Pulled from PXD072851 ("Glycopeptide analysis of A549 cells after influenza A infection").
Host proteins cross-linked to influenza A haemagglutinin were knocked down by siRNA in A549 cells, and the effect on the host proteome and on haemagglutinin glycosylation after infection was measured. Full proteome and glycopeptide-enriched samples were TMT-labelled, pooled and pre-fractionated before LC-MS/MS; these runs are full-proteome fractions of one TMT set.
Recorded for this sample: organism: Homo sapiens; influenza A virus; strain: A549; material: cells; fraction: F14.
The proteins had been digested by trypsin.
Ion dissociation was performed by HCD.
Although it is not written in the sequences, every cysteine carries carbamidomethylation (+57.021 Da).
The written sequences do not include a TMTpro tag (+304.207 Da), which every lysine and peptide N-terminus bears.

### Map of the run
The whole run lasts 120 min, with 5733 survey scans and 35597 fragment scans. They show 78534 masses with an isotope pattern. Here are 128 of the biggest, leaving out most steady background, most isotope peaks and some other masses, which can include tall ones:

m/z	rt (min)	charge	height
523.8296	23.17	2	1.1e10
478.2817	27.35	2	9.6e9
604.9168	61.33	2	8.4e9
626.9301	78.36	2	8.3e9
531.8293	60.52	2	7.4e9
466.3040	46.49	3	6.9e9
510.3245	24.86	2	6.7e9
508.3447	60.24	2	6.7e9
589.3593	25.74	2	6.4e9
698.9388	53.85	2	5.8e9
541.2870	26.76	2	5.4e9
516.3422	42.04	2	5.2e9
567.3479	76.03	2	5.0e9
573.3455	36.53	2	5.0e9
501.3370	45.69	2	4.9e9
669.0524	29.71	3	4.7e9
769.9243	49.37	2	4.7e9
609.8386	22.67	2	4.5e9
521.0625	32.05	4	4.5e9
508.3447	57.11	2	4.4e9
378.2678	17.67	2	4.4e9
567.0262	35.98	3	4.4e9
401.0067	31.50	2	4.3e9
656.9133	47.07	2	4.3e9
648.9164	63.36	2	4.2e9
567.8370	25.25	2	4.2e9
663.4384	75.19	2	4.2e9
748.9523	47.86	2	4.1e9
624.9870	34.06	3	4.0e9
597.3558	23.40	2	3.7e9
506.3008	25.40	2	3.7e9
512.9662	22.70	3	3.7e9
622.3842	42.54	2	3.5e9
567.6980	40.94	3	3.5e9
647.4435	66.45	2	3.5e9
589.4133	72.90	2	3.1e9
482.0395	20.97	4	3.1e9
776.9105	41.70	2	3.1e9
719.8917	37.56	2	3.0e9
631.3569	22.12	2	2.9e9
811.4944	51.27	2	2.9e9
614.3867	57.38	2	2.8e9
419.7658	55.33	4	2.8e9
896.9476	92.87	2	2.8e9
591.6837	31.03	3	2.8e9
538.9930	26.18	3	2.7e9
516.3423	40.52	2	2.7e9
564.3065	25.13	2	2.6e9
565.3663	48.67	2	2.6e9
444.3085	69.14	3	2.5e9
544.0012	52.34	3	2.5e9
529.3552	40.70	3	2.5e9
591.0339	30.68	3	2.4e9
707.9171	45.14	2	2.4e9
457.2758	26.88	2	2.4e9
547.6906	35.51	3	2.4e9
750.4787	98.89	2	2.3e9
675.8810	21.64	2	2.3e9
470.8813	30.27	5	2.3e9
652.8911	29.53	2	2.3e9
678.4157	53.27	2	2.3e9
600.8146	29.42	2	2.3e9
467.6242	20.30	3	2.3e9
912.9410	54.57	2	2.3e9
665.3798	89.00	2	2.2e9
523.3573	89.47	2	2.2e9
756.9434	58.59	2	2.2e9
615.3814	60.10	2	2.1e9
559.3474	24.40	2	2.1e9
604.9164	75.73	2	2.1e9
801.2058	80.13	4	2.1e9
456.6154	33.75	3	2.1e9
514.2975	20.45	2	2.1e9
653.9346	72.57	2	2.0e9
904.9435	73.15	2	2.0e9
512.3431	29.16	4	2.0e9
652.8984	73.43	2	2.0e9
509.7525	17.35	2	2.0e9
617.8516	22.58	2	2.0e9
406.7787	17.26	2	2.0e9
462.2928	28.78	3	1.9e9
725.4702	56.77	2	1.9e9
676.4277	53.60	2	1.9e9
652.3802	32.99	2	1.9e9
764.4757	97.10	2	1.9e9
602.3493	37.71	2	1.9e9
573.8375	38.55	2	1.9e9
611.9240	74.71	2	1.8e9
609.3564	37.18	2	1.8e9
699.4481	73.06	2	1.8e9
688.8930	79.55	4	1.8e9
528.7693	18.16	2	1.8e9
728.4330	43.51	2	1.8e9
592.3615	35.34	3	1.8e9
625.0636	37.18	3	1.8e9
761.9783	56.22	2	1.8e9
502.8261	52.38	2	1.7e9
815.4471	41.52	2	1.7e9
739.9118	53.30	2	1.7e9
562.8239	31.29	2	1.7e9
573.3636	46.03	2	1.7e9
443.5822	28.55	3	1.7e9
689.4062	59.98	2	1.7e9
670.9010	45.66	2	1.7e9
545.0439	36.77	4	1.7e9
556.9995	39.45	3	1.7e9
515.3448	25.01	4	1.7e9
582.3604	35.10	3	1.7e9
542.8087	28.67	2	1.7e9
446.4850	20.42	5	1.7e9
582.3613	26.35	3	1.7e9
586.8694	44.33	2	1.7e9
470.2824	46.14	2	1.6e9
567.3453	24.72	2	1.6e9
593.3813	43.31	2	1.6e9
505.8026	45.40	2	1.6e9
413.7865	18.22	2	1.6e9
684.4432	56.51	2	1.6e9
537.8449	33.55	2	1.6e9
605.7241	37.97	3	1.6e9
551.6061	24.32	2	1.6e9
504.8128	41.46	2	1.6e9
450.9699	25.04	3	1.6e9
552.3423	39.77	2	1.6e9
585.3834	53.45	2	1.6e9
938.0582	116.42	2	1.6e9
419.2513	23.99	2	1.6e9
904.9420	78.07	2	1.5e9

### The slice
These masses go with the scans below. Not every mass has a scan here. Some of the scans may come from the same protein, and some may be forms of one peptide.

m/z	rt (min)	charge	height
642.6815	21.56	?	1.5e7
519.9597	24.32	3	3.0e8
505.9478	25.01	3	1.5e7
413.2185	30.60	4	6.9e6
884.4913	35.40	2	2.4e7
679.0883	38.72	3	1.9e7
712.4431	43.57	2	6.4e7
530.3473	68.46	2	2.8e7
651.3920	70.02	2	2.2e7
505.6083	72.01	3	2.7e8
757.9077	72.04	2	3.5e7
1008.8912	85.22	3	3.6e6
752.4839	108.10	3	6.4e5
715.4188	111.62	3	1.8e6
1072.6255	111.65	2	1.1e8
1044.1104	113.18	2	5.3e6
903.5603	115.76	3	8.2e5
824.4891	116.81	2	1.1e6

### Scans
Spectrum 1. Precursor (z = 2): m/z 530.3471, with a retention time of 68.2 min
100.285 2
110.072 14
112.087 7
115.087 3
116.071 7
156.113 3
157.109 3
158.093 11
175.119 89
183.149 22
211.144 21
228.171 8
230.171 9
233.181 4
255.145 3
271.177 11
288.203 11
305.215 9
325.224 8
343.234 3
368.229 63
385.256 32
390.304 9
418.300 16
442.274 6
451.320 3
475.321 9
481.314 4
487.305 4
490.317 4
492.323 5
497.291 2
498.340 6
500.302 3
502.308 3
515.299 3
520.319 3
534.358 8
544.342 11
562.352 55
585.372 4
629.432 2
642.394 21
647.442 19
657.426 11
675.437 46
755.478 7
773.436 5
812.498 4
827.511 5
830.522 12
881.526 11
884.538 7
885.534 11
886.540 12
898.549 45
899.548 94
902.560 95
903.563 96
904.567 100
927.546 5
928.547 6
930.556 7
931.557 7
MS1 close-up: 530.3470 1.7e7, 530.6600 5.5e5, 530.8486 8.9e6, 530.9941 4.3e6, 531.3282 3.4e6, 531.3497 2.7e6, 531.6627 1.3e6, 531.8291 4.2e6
Matches:
* LGSIPLR [secure]
Peak labels: {"imm. R-17": 112.087, "y1-18": 157.109, "y1-17": 158.093, "y1": 175.119, "y2-17": 271.177, "y2": 288.203, "cleaved tag": 305.215, "y3-17": 368.229, "y3": 385.256, "a1": 390.304, "b1": 418.300, "b2": 475.321, "y4-17": 481.314, "y4": 498.340, "a3": 534.358, "b3-18": 544.342, "b3": 562.352, "y5": 585.372, "y6": 642.394, "a4": 647.442, "b4-18": 657.426, "b4": 675.437}

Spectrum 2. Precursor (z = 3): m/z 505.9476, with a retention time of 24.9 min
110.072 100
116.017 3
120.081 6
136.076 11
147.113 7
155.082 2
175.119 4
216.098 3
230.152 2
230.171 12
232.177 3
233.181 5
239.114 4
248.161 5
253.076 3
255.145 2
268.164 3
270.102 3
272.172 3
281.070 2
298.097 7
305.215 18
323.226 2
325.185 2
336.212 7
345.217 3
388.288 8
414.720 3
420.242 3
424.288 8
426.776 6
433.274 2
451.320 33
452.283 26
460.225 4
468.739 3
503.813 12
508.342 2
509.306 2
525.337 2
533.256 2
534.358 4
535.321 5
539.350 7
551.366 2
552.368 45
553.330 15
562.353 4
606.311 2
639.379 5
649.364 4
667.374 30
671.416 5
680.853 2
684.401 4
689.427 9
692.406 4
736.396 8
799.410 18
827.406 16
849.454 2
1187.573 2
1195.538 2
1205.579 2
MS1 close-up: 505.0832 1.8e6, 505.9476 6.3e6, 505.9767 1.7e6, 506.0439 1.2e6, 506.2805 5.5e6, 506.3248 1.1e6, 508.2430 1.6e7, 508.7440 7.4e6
Matches:
* FTNCHTK [secure]
Peak labels: {"imm. H": 110.072, "imm. F": 120.081, "TN internal": 216.098, "HT internal": 239.114, "CH-28 internal": 270.102, "CH internal": 298.097, "cleaved tag": 305.215, "y3-18^2+": 336.212, "y3^2+": 345.217, "a1": 424.288, "y1": 451.320, "b1": 452.283, "a2": 525.337, "b6^2+": 533.256, "y2-18": 534.358, "b2-18": 535.321, "y2": 552.368, "b2": 553.330, "a3": 639.379, "b3-18": 649.364, "b3": 667.374, "y3-18": 671.416, "y3": 689.427, "a4": 799.410, "b4": 827.406, "y4": 849.454}

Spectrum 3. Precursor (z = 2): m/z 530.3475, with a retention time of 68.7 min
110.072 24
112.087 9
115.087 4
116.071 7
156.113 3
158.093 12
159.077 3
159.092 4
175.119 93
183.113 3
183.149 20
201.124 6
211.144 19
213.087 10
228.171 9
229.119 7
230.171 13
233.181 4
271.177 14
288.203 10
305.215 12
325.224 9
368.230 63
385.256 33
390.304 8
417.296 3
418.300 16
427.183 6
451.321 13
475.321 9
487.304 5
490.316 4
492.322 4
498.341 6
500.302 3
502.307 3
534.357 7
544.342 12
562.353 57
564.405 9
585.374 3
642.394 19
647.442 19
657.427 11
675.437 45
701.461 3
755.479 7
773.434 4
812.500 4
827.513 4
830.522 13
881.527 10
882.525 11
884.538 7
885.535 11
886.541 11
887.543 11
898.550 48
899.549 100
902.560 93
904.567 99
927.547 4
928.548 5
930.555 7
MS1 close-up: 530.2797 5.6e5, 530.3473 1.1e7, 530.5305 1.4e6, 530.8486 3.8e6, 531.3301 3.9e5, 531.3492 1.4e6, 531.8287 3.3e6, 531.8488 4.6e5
Same precursor as scan 1. The peaks in common include scan 1's b3, b4, y1, y2, y3, y4, y5 and y6.
Matches:
* LGSIPLR [secure]
Peak labels: {"imm. R-17": 112.087, "y1-17": 158.093, "y1": 175.119, "y2-17": 271.177, "y2": 288.203, "cleaved tag": 305.215, "y3-17": 368.230, "y3": 385.256, "a1": 390.304, "b1": 418.300, "b2": 475.321, "y4": 498.341, "a3": 534.357, "b3-18": 544.342, "b3": 562.353, "y5": 585.374, "y6": 642.394, "a4": 647.442, "b4-18": 657.427, "b4": 675.437}

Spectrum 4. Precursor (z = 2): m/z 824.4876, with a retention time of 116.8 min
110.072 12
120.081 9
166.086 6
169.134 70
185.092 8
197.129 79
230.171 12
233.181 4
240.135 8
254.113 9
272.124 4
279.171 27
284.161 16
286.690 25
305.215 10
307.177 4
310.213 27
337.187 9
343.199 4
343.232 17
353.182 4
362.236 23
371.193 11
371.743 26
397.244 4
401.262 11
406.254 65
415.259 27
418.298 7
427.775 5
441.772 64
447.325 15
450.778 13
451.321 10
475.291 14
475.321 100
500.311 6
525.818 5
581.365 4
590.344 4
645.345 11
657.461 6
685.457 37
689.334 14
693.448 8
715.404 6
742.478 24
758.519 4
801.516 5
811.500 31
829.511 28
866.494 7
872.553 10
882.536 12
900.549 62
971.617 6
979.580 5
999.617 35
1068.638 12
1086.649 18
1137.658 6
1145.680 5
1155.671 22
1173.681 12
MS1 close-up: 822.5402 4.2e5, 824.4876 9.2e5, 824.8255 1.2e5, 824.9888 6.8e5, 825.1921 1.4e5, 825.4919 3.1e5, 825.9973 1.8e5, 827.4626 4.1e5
Matches:
* GLPLGSAVSSPVLF [secure]
Peak labels: {"imm. F": 120.081, "y1": 166.086, "PV-28 internal": 169.134, "SP internal": 185.092, "PV internal": 197.129, "SSP-18 internal": 254.113, "SSP internal": 272.124, "y2": 279.171, "SPV internal": 284.161, "cleaved tag": 305.215, "PVL internal": 310.213, "b1": 362.236, "VSSP internal": 371.193, "SPVL internal": 397.244, "a2": 447.325, "y4": 475.291, "b2": 475.321, "a4": 657.461, "b4": 685.457, "b5": 742.478, "a6": 801.516, "b6-18": 811.500, "b6": 829.511, "a7": 872.553, "b7-18": 882.536, "b7": 900.549, "a8": 971.617, "b8": 999.617, "b9-18": 1068.638, "b9": 1086.649, "a10": 1145.680, "b10-18": 1155.671, "b10": 1173.681}

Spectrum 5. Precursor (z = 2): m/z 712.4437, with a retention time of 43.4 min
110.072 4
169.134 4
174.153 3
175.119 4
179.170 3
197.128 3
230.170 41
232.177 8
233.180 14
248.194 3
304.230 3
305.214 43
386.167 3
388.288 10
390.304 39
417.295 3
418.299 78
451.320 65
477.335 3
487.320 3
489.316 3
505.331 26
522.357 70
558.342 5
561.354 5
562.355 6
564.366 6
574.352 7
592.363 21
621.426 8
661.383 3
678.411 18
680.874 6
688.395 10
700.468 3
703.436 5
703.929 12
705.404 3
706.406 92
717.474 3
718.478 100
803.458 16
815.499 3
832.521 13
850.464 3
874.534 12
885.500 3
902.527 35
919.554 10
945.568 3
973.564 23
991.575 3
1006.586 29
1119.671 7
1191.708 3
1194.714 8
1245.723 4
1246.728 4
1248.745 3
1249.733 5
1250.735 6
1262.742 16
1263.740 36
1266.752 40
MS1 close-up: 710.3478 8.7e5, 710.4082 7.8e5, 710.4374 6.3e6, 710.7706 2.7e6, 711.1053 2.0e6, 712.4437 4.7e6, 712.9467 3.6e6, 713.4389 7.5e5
Matches:
* ISSNPVAK [secure]
Peak labels: {"PV-28 internal": 169.134, "PV internal": 197.128, "cleaved tag": 305.214, "SSNP internal": 386.167, "a1": 390.304, "b1": 418.299, "y1": 451.320, "a2": 477.335, "b2-18": 487.320, "b2": 505.331, "y2": 522.357, "a3": 564.366, "b3-18": 574.352, "b3": 592.363, "y3": 621.426, "a4": 678.411, "b4-18": 688.395, "y4-18": 700.468, "p-18^2+": 703.436, "p-17^2+": 703.929, "b4": 706.406, "y4": 718.478, "b5": 803.458, "y5-17": 815.499, "y5": 832.521, "a6": 874.534, "b6-17": 885.500, "b6": 902.527, "y6": 919.554, "a7": 945.568, "b7": 973.564, "y7": 1006.586}

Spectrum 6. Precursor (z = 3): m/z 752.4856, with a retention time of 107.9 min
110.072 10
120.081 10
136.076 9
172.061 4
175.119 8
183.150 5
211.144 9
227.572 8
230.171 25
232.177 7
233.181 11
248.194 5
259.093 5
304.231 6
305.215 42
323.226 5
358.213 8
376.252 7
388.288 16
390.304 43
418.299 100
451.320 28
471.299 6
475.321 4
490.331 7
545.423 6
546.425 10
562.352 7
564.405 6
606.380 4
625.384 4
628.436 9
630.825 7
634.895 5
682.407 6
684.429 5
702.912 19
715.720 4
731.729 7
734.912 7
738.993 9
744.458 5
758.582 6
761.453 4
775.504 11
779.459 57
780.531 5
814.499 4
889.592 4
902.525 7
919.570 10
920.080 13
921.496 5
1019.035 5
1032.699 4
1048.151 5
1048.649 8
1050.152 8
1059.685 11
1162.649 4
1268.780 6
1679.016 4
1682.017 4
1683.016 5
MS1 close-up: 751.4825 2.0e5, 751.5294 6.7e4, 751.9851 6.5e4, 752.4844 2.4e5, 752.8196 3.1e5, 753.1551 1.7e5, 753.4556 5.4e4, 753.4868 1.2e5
Matches:
* IPLFLVGKPGSSK [secure]
Peak labels: {"imm. F": 120.081, "PL-28 internal": 183.150, "PL internal": 211.144, "cleaved tag": 305.215, "PLF internal": 358.213, "a1": 390.304, "b1": 418.299, "y1": 451.320, "PLFL internal": 471.299, "GK internal": 490.331, "y6^2+": 606.380, "y3": 625.384, "b3": 628.436, "y7^2+": 634.895, "y4": 682.407, "y8^2+": 684.429, "b8^2+": 738.993, "y5-18": 761.453, "b4": 775.504, "y5": 779.459, "y10^2+": 814.499, "y12^2+": 919.570, "y12^2+ iso1": 920.080, "y7": 1268.780}

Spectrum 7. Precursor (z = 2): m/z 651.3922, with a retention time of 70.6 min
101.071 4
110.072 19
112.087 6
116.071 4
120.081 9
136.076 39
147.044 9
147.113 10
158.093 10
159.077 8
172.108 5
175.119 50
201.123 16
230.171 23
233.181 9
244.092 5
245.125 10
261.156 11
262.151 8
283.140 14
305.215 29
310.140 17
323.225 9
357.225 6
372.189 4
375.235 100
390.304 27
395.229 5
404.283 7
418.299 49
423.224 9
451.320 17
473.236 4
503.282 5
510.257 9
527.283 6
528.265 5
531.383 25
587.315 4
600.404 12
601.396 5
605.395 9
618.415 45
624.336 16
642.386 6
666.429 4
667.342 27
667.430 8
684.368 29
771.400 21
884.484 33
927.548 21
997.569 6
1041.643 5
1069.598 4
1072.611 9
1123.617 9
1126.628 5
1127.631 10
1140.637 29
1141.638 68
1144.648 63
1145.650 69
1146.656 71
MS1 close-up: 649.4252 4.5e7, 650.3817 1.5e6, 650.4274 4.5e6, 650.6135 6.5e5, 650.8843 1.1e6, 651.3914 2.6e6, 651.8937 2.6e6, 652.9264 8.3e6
Matches:
* ILSPPDISR [secure]
Peak labels: {"imm. R-17": 112.087, "y1-17": 158.093, "y1": 175.119, "LS internal": 201.123, "y2-17": 245.125, "y2": 262.151, "cleaved tag": 305.215, "PPD internal": 310.140, "y3-18": 357.225, "y3": 375.235, "a1": 390.304, "LSPP internal": 395.229, "b1": 418.299, "PPDI internal": 423.224, "y4-17": 473.236, "PPDIS internal": 510.257, "b2": 531.383, "y5": 587.315, "b3-18": 600.404, "b3": 618.415, "p-18^2+": 642.386, "y6-17": 667.342, "y6": 684.368, "y7": 771.400, "y8": 884.484, "b6": 927.548}

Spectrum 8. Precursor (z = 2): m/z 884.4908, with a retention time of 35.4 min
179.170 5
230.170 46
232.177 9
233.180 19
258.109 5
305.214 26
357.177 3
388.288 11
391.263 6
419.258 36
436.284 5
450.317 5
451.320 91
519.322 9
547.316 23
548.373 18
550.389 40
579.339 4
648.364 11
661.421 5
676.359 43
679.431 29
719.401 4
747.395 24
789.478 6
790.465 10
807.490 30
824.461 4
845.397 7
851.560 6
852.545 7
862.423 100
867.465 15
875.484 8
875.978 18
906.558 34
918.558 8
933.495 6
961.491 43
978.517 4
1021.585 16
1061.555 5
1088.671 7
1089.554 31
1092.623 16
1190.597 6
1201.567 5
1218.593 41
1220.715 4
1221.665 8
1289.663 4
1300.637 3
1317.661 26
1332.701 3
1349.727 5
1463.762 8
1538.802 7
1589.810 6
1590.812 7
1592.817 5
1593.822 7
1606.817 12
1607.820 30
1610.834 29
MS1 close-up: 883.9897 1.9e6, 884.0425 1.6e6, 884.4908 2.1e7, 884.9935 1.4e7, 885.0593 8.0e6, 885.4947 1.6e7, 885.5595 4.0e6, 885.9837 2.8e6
Matches:
* NQEADVQEVK [secure]
Peak labels: {"QE internal": 258.109, "cleaved tag": 305.214, "VQE internal": 357.177, "a1": 391.263, "b1": 419.258, "y1": 451.320, "a2": 519.322, "b2": 547.316, "y2": 550.389, "a3": 648.364, "y3-18": 661.421, "b3": 676.359, "y3": 679.431, "a4": 719.401, "b4": 747.395, "y4-18": 789.478, "y4-17": 790.465, "y4": 807.490, "b5-17": 845.397, "b5": 862.423, "p-18^2+": 875.484, "p-17^2+": 875.978, "y5": 906.558, "a6": 933.495, "b6": 961.491, "y6": 1021.585, "a7": 1061.555, "b7": 1089.554, "y7": 1092.623, "a8": 1190.597, "b8-17": 1201.567, "b8": 1218.593, "y8": 1221.665, "a9": 1289.663, "b9-17": 1300.637, "b9": 1317.661, "y9-17": 1332.701, "y9": 1349.727}

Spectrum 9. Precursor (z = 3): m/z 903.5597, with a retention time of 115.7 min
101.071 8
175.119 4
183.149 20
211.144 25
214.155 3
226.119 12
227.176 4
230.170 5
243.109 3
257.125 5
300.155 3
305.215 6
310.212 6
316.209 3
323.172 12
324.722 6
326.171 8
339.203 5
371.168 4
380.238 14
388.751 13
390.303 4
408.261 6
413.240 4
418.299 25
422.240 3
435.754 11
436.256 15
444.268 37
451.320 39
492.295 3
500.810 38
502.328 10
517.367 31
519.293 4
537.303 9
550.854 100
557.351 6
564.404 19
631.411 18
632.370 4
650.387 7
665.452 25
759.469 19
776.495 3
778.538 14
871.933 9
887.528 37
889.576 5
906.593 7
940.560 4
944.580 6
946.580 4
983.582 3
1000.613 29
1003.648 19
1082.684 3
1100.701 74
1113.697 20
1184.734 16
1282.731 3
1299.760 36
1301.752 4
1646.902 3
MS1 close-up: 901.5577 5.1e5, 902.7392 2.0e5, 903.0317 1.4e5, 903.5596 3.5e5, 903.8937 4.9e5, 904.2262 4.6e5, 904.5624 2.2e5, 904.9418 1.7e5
Matches:
* LVNQQLLADPLVPPQLTIK [secure]
Peak labels: {"imm. Q": 101.071, "PL-28 internal": 183.149, "PL internal": 211.144, "PQ internal": 226.119, "LL internal": 227.176, "NQ internal": 243.109, "QQ internal": 257.125, "LAD internal": 300.155, "cleaved tag": 305.215, "PLV internal": 310.212, "PPQ internal": 323.172, "DPL internal": 326.171, "PQL internal": 339.203, "NQQ internal": 371.168, "a1": 390.303, "LLAD internal": 413.240, "b1": 418.299, "VPPQ internal": 422.240, "PPQL internal": 436.256, "y1": 451.320, "y6^2+": 502.328, "b2": 517.367, "PPQLT internal": 537.303, "y7^2+": 550.854, "y2": 564.404, "b3": 631.411, "PPQLTI internal": 650.387, "y3": 665.452, "b4": 759.469, "y4": 778.538, "b5": 887.528, "y5-17": 889.576, "y5": 906.593, "b6-17": 983.582, "b6": 1000.613, "y6": 1003.648, "y7-18": 1082.684, "y7": 1100.701, "b7": 1113.697, "b8": 1184.734, "b9-17": 1282.731, "b9": 1299.760}

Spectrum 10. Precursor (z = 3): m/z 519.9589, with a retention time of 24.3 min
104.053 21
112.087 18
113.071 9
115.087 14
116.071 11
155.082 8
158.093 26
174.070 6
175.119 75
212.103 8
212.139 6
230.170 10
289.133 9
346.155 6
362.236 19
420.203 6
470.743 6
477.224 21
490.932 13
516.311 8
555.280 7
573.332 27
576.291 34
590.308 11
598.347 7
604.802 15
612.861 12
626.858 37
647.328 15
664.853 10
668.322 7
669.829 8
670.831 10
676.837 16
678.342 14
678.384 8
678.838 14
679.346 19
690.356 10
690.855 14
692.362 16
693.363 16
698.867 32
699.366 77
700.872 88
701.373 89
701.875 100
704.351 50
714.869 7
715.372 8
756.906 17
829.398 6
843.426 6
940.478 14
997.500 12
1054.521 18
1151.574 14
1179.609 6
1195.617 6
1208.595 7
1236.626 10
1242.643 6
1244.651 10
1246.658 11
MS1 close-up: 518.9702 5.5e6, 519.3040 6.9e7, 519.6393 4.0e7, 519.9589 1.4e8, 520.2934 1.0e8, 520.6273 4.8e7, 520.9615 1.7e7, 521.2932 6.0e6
Matches:
* GPGGPR[+28.0313]GGLGGGMR [favoured]
Peak labels: {"imm. M": 104.053, "imm. R-17": 112.087, "y1-17": 158.093, "y1": 175.119, "PGG internal": 212.103, "y2-17": 289.133, "y3-17": 346.155, "b1": 362.236, "y4": 420.203, "y5": 477.224, "b3": 516.311, "b4": 573.332, "y6": 590.308, "b11^2+": 598.347, "b12^2+": 626.858, "y7": 647.328, "y8": 704.351, "y13-17": 1179.609}

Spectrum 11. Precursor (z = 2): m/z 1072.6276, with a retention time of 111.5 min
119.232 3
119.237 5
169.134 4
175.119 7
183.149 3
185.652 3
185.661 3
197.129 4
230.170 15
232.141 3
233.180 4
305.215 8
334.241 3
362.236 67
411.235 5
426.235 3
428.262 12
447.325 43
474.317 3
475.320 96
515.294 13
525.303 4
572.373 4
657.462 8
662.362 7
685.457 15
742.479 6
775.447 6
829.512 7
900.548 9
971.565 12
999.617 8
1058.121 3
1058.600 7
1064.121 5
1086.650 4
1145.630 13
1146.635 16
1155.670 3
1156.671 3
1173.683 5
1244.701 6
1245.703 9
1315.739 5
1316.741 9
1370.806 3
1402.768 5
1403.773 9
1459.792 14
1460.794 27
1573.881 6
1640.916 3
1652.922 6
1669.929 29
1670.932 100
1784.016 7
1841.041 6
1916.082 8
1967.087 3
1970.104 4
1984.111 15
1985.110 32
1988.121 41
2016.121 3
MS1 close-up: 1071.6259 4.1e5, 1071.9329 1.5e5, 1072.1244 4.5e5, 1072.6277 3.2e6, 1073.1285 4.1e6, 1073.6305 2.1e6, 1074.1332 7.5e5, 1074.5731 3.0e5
Against scan 4, this peptide measures about 496.28 Da heavier. The peaks in common include that scan's b2, b4, b5, b6, b7, b8, b9 and b10. Moved by the same mass: scan 4's y1 to 662.362 (y6 here), y2 to 775.447 (y7 here), y4 to 971.565 (y9 here).
Matches:
* GLPLGSAVSSPVLFSPVGR [secure]
Peak labels: {"PV-28 internal": 169.134, "y1": 175.119, "PV internal": 197.129, "y2": 232.141, "cleaved tag": 305.215, "a1": 334.241, "b1": 362.236, "y4-17": 411.235, "PLGSA internal": 426.235, "y4": 428.262, "a2": 447.325, "b2": 475.320, "y5": 515.294, "PLGSAV internal": 525.303, "b3": 572.373, "a4": 657.462, "y6": 662.362, "b4": 685.457, "b5": 742.479, "y7": 775.447, "b6": 829.512, "b7": 900.548, "y9": 971.565, "b8": 999.617, "y10": 1058.600, "p-17^2+": 1064.121, "b9": 1086.650, "y11": 1145.630, "y11 iso1": 1146.635, "b10-18": 1155.670, "b10-18 iso1": 1156.671, "b10": 1173.683, "y12": 1244.701, "y12 iso1": 1245.703, "y13": 1315.739, "y14": 1402.768, "y15": 1459.792, "y17": 1669.929}

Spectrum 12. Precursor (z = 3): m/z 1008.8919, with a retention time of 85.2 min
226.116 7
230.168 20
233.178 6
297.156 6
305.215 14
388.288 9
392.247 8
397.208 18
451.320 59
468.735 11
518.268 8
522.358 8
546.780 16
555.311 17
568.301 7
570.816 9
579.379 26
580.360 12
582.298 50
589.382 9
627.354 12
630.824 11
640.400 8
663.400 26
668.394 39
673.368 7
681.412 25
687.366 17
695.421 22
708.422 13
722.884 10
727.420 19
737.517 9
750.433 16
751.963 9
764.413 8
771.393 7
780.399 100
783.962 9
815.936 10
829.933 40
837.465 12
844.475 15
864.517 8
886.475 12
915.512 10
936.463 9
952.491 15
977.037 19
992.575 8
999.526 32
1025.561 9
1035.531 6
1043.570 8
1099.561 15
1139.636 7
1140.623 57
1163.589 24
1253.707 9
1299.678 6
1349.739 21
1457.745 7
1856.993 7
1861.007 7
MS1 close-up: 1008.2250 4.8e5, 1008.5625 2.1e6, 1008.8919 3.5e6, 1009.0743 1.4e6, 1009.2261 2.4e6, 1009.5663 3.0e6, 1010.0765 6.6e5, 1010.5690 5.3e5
Matches:
* QGHHGDVGAPIADVILPGAAYTEK [probable]
Peak labels: {"PGAA internal": 297.156, "cleaved tag": 305.215, "PIAD internal": 397.208, "y1": 451.320, "b6^2+": 468.735, "b7^2+": 518.268, "b8^2+": 546.780, "y8^2+": 570.816, "y2": 580.360, "b9^2+": 582.298, "b3": 627.354, "b10^2+": 630.824, "y3-18": 663.400, "y3": 681.412, "b11^2+": 687.366, "b12^2+": 722.884, "b4": 764.413, "b13-18^2+": 771.393, "b13^2+": 780.399, "b14^2+": 829.933, "y4": 844.475, "b15^2+": 886.475, "y5": 915.512, "b6": 936.463, "y7-18": 1025.561, "b7": 1035.531, "y7": 1043.570, "y8": 1140.623, "b9": 1163.589, "y9": 1253.707}

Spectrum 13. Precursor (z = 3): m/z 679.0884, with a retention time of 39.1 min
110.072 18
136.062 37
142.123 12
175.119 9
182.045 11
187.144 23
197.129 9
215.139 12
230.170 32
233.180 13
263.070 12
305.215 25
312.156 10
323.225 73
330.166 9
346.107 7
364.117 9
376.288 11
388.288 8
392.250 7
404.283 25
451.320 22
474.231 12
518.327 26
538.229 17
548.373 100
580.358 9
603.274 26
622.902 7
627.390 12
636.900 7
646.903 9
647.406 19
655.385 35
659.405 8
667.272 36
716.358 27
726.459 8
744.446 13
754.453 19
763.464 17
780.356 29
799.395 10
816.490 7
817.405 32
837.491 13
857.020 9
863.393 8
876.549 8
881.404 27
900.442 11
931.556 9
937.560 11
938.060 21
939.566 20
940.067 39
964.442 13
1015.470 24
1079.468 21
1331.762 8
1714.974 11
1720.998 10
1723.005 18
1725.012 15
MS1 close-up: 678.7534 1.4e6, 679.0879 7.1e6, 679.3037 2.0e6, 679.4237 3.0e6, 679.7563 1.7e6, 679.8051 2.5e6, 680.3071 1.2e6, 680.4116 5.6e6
Matches: no confident match

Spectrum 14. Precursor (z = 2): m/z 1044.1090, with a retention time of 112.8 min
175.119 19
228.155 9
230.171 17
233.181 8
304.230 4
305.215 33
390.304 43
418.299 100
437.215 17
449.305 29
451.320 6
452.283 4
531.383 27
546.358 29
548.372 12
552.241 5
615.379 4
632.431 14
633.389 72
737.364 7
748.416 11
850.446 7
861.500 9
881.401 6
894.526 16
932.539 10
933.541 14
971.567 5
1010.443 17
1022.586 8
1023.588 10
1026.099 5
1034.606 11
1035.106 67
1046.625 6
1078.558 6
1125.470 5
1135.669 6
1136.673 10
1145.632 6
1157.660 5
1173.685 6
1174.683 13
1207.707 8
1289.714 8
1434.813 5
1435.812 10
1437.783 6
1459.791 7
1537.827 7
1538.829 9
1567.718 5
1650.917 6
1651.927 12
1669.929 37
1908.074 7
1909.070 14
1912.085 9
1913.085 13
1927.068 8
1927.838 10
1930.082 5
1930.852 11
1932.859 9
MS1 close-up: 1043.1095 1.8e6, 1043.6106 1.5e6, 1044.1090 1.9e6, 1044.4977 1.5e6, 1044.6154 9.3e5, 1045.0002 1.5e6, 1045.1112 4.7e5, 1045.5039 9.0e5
Relative to scan 11, this peptide measures about 57.04 Da lighter. Shared peaks include scan 11's y1, y9, y11, y15 and y17.
Matches:
* LPLGSAVSSPVLFSPVGR [uncertain]
Peak labels: {"y1": 175.119, "cleaved tag": 305.215, "a1": 390.304, "b1": 418.299, "y9": 971.567, "p-18^2+": 1035.106, "y11": 1145.632, "y15": 1459.791, "y17-18": 1651.927, "y17": 1669.929}

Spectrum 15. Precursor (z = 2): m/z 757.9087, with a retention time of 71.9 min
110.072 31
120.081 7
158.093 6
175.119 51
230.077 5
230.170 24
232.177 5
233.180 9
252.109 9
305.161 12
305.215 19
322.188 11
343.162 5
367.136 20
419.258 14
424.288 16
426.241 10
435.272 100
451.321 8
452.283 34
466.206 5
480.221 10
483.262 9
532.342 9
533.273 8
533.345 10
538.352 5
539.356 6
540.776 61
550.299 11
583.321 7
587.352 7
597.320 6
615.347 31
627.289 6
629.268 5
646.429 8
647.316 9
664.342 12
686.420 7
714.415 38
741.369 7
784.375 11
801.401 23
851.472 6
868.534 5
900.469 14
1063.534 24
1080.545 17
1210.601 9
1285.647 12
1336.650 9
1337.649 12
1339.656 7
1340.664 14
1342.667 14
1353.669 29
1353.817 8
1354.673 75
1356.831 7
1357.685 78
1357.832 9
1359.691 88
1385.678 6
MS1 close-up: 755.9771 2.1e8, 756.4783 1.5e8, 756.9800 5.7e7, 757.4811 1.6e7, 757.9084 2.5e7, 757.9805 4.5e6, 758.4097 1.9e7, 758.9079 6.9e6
Matches:
* FYVHNDIFR [secure]
Peak labels: {"imm. H": 110.072, "imm. F": 120.081, "y1-17": 158.093, "y1": 175.119, "ND internal": 230.077, "HN internal": 252.109, "y2-17": 305.161, "cleaved tag": 305.215, "y2": 322.188, "NDI internal": 343.162, "HND internal": 367.136, "a1": 424.288, "b4^2+": 426.241, "y3": 435.272, "b1": 452.283, "VHND internal": 466.206, "HNDI internal": 480.221, "b5^2+": 483.262, "y4-17": 533.273, "b6^2+": 540.776, "y4": 550.299, "a2": 587.352, "b7^2+": 597.320, "b2": 615.347, "y5-17": 647.316, "y5": 664.342, "a3": 686.420, "b3": 714.415, "y6-17": 784.375, "y6": 801.401, "b4": 851.472, "y7": 900.469, "y8": 1063.534, "b6": 1080.545}

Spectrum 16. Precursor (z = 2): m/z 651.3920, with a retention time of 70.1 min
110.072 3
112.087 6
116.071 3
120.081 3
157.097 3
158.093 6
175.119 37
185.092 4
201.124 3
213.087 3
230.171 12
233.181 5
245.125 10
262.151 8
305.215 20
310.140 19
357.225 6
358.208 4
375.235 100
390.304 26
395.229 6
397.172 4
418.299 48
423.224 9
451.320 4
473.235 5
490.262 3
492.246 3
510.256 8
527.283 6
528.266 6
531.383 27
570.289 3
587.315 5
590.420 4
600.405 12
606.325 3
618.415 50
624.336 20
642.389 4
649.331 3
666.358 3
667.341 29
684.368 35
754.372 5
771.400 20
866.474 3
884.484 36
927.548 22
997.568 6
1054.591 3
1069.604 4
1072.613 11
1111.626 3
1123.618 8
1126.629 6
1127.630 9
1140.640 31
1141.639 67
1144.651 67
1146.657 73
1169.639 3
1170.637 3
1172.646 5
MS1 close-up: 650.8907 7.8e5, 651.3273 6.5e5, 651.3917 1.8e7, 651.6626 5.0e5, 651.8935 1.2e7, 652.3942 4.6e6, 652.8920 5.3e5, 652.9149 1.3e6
Same precursor as scan 7. The peaks in common include scan 7's b6, y1, y2, y3, y5, y6, y7 and y8.
Matches:
* ILSPPDISR [secure]
Peak labels: {"imm. R-17": 112.087, "SP-28 internal": 157.097, "y1-17": 158.093, "y1": 175.119, "SP internal": 185.092, "LS internal": 201.124, "PD internal": 213.087, "y2-17": 245.125, "y2": 262.151, "cleaved tag": 305.215, "PPD internal": 310.140, "y3-18": 357.225, "y3-17": 358.208, "y3": 375.235, "a1": 390.304, "LSPP internal": 395.229, "SPPD internal": 397.172, "b1": 418.299, "PPDI internal": 423.224, "y4-17": 473.235, "y4": 490.262, "PPDIS internal": 510.256, "b2": 531.383, "y5-17": 570.289, "y5": 587.315, "a3": 590.420, "b3-18": 600.405, "b3": 618.415, "p-18^2+": 642.389, "y6-18": 666.358, "y6-17": 667.341, "y6": 684.368, "y7-17": 754.372, "y7": 771.400, "y8-18": 866.474, "y8": 884.484, "b6": 927.548}

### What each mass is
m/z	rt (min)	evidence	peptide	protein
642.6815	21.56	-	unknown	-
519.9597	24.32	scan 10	GPGGPR[+28.0313]GGLGGGMR (uncertain)	G3BP1, if the peptide is right
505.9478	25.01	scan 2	FTNCHTK	G3BP1
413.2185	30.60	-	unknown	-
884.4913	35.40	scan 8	NQEADVQEVK	RNF213
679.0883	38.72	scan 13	unknown	-
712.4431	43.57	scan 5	ISSNPVAK	RNF213
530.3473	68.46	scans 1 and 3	LGSIPLR	RNF213
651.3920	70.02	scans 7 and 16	ILSPPDISR	RNF213
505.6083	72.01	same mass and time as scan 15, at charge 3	FYVHNDIFR	G3BP1
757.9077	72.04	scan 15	FYVHNDIFR	G3BP1
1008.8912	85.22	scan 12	QGHHGDVGAPIADVILPGAAYTEK	NDUFS1
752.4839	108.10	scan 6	IPLFLVGKPGSSK	RNF213
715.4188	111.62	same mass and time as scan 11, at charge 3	GLPLGSAVSSPVLFSPVGR	NUP133
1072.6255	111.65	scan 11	GLPLGSAVSSPVLFSPVGR	NUP133
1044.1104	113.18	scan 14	LPLGSAVSSPVLFSPVGR (uncertain)	NUP133, if the peptide is right
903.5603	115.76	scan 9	LVNQQLLADPLVPPQLTIK	NDUFS1
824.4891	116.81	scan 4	GLPLGSAVSSPVLF	NUP133

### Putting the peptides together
- Scans 1, 3, 5, 6, 7, 8 and 16: 5 peptides of E3 ubiquitin-protein ligase RNF213 (RNF213, Q63HN8). These scans cover residues 360-369, 2556-2562, 2763-2775, 4409-4417 and 4709-4716 of its 5207 residues.
- Scans 2 and 15: 2 peptides of Ras GTPase-activating protein-binding protein 1 (G3BP1, Q13283). These scans cover residues 70-76 and 124-132 of its 466 residues. Scan 10 may belong here too.
- Scans 4 and 11: 2 peptides of Nuclear pore complex protein Nup133 (NUP133, Q8WUM0). These scans cover residues 36-54 of its 1156 residues. Scan 14 may belong here too.
- Scans 9 and 12: 2 peptides of NADH-ubiquinone oxidoreductase 75 kDa subunit, mitochondrial (NDUFS1, P28331). These scans cover residues 569-592 and 674-692 of its 727 residues.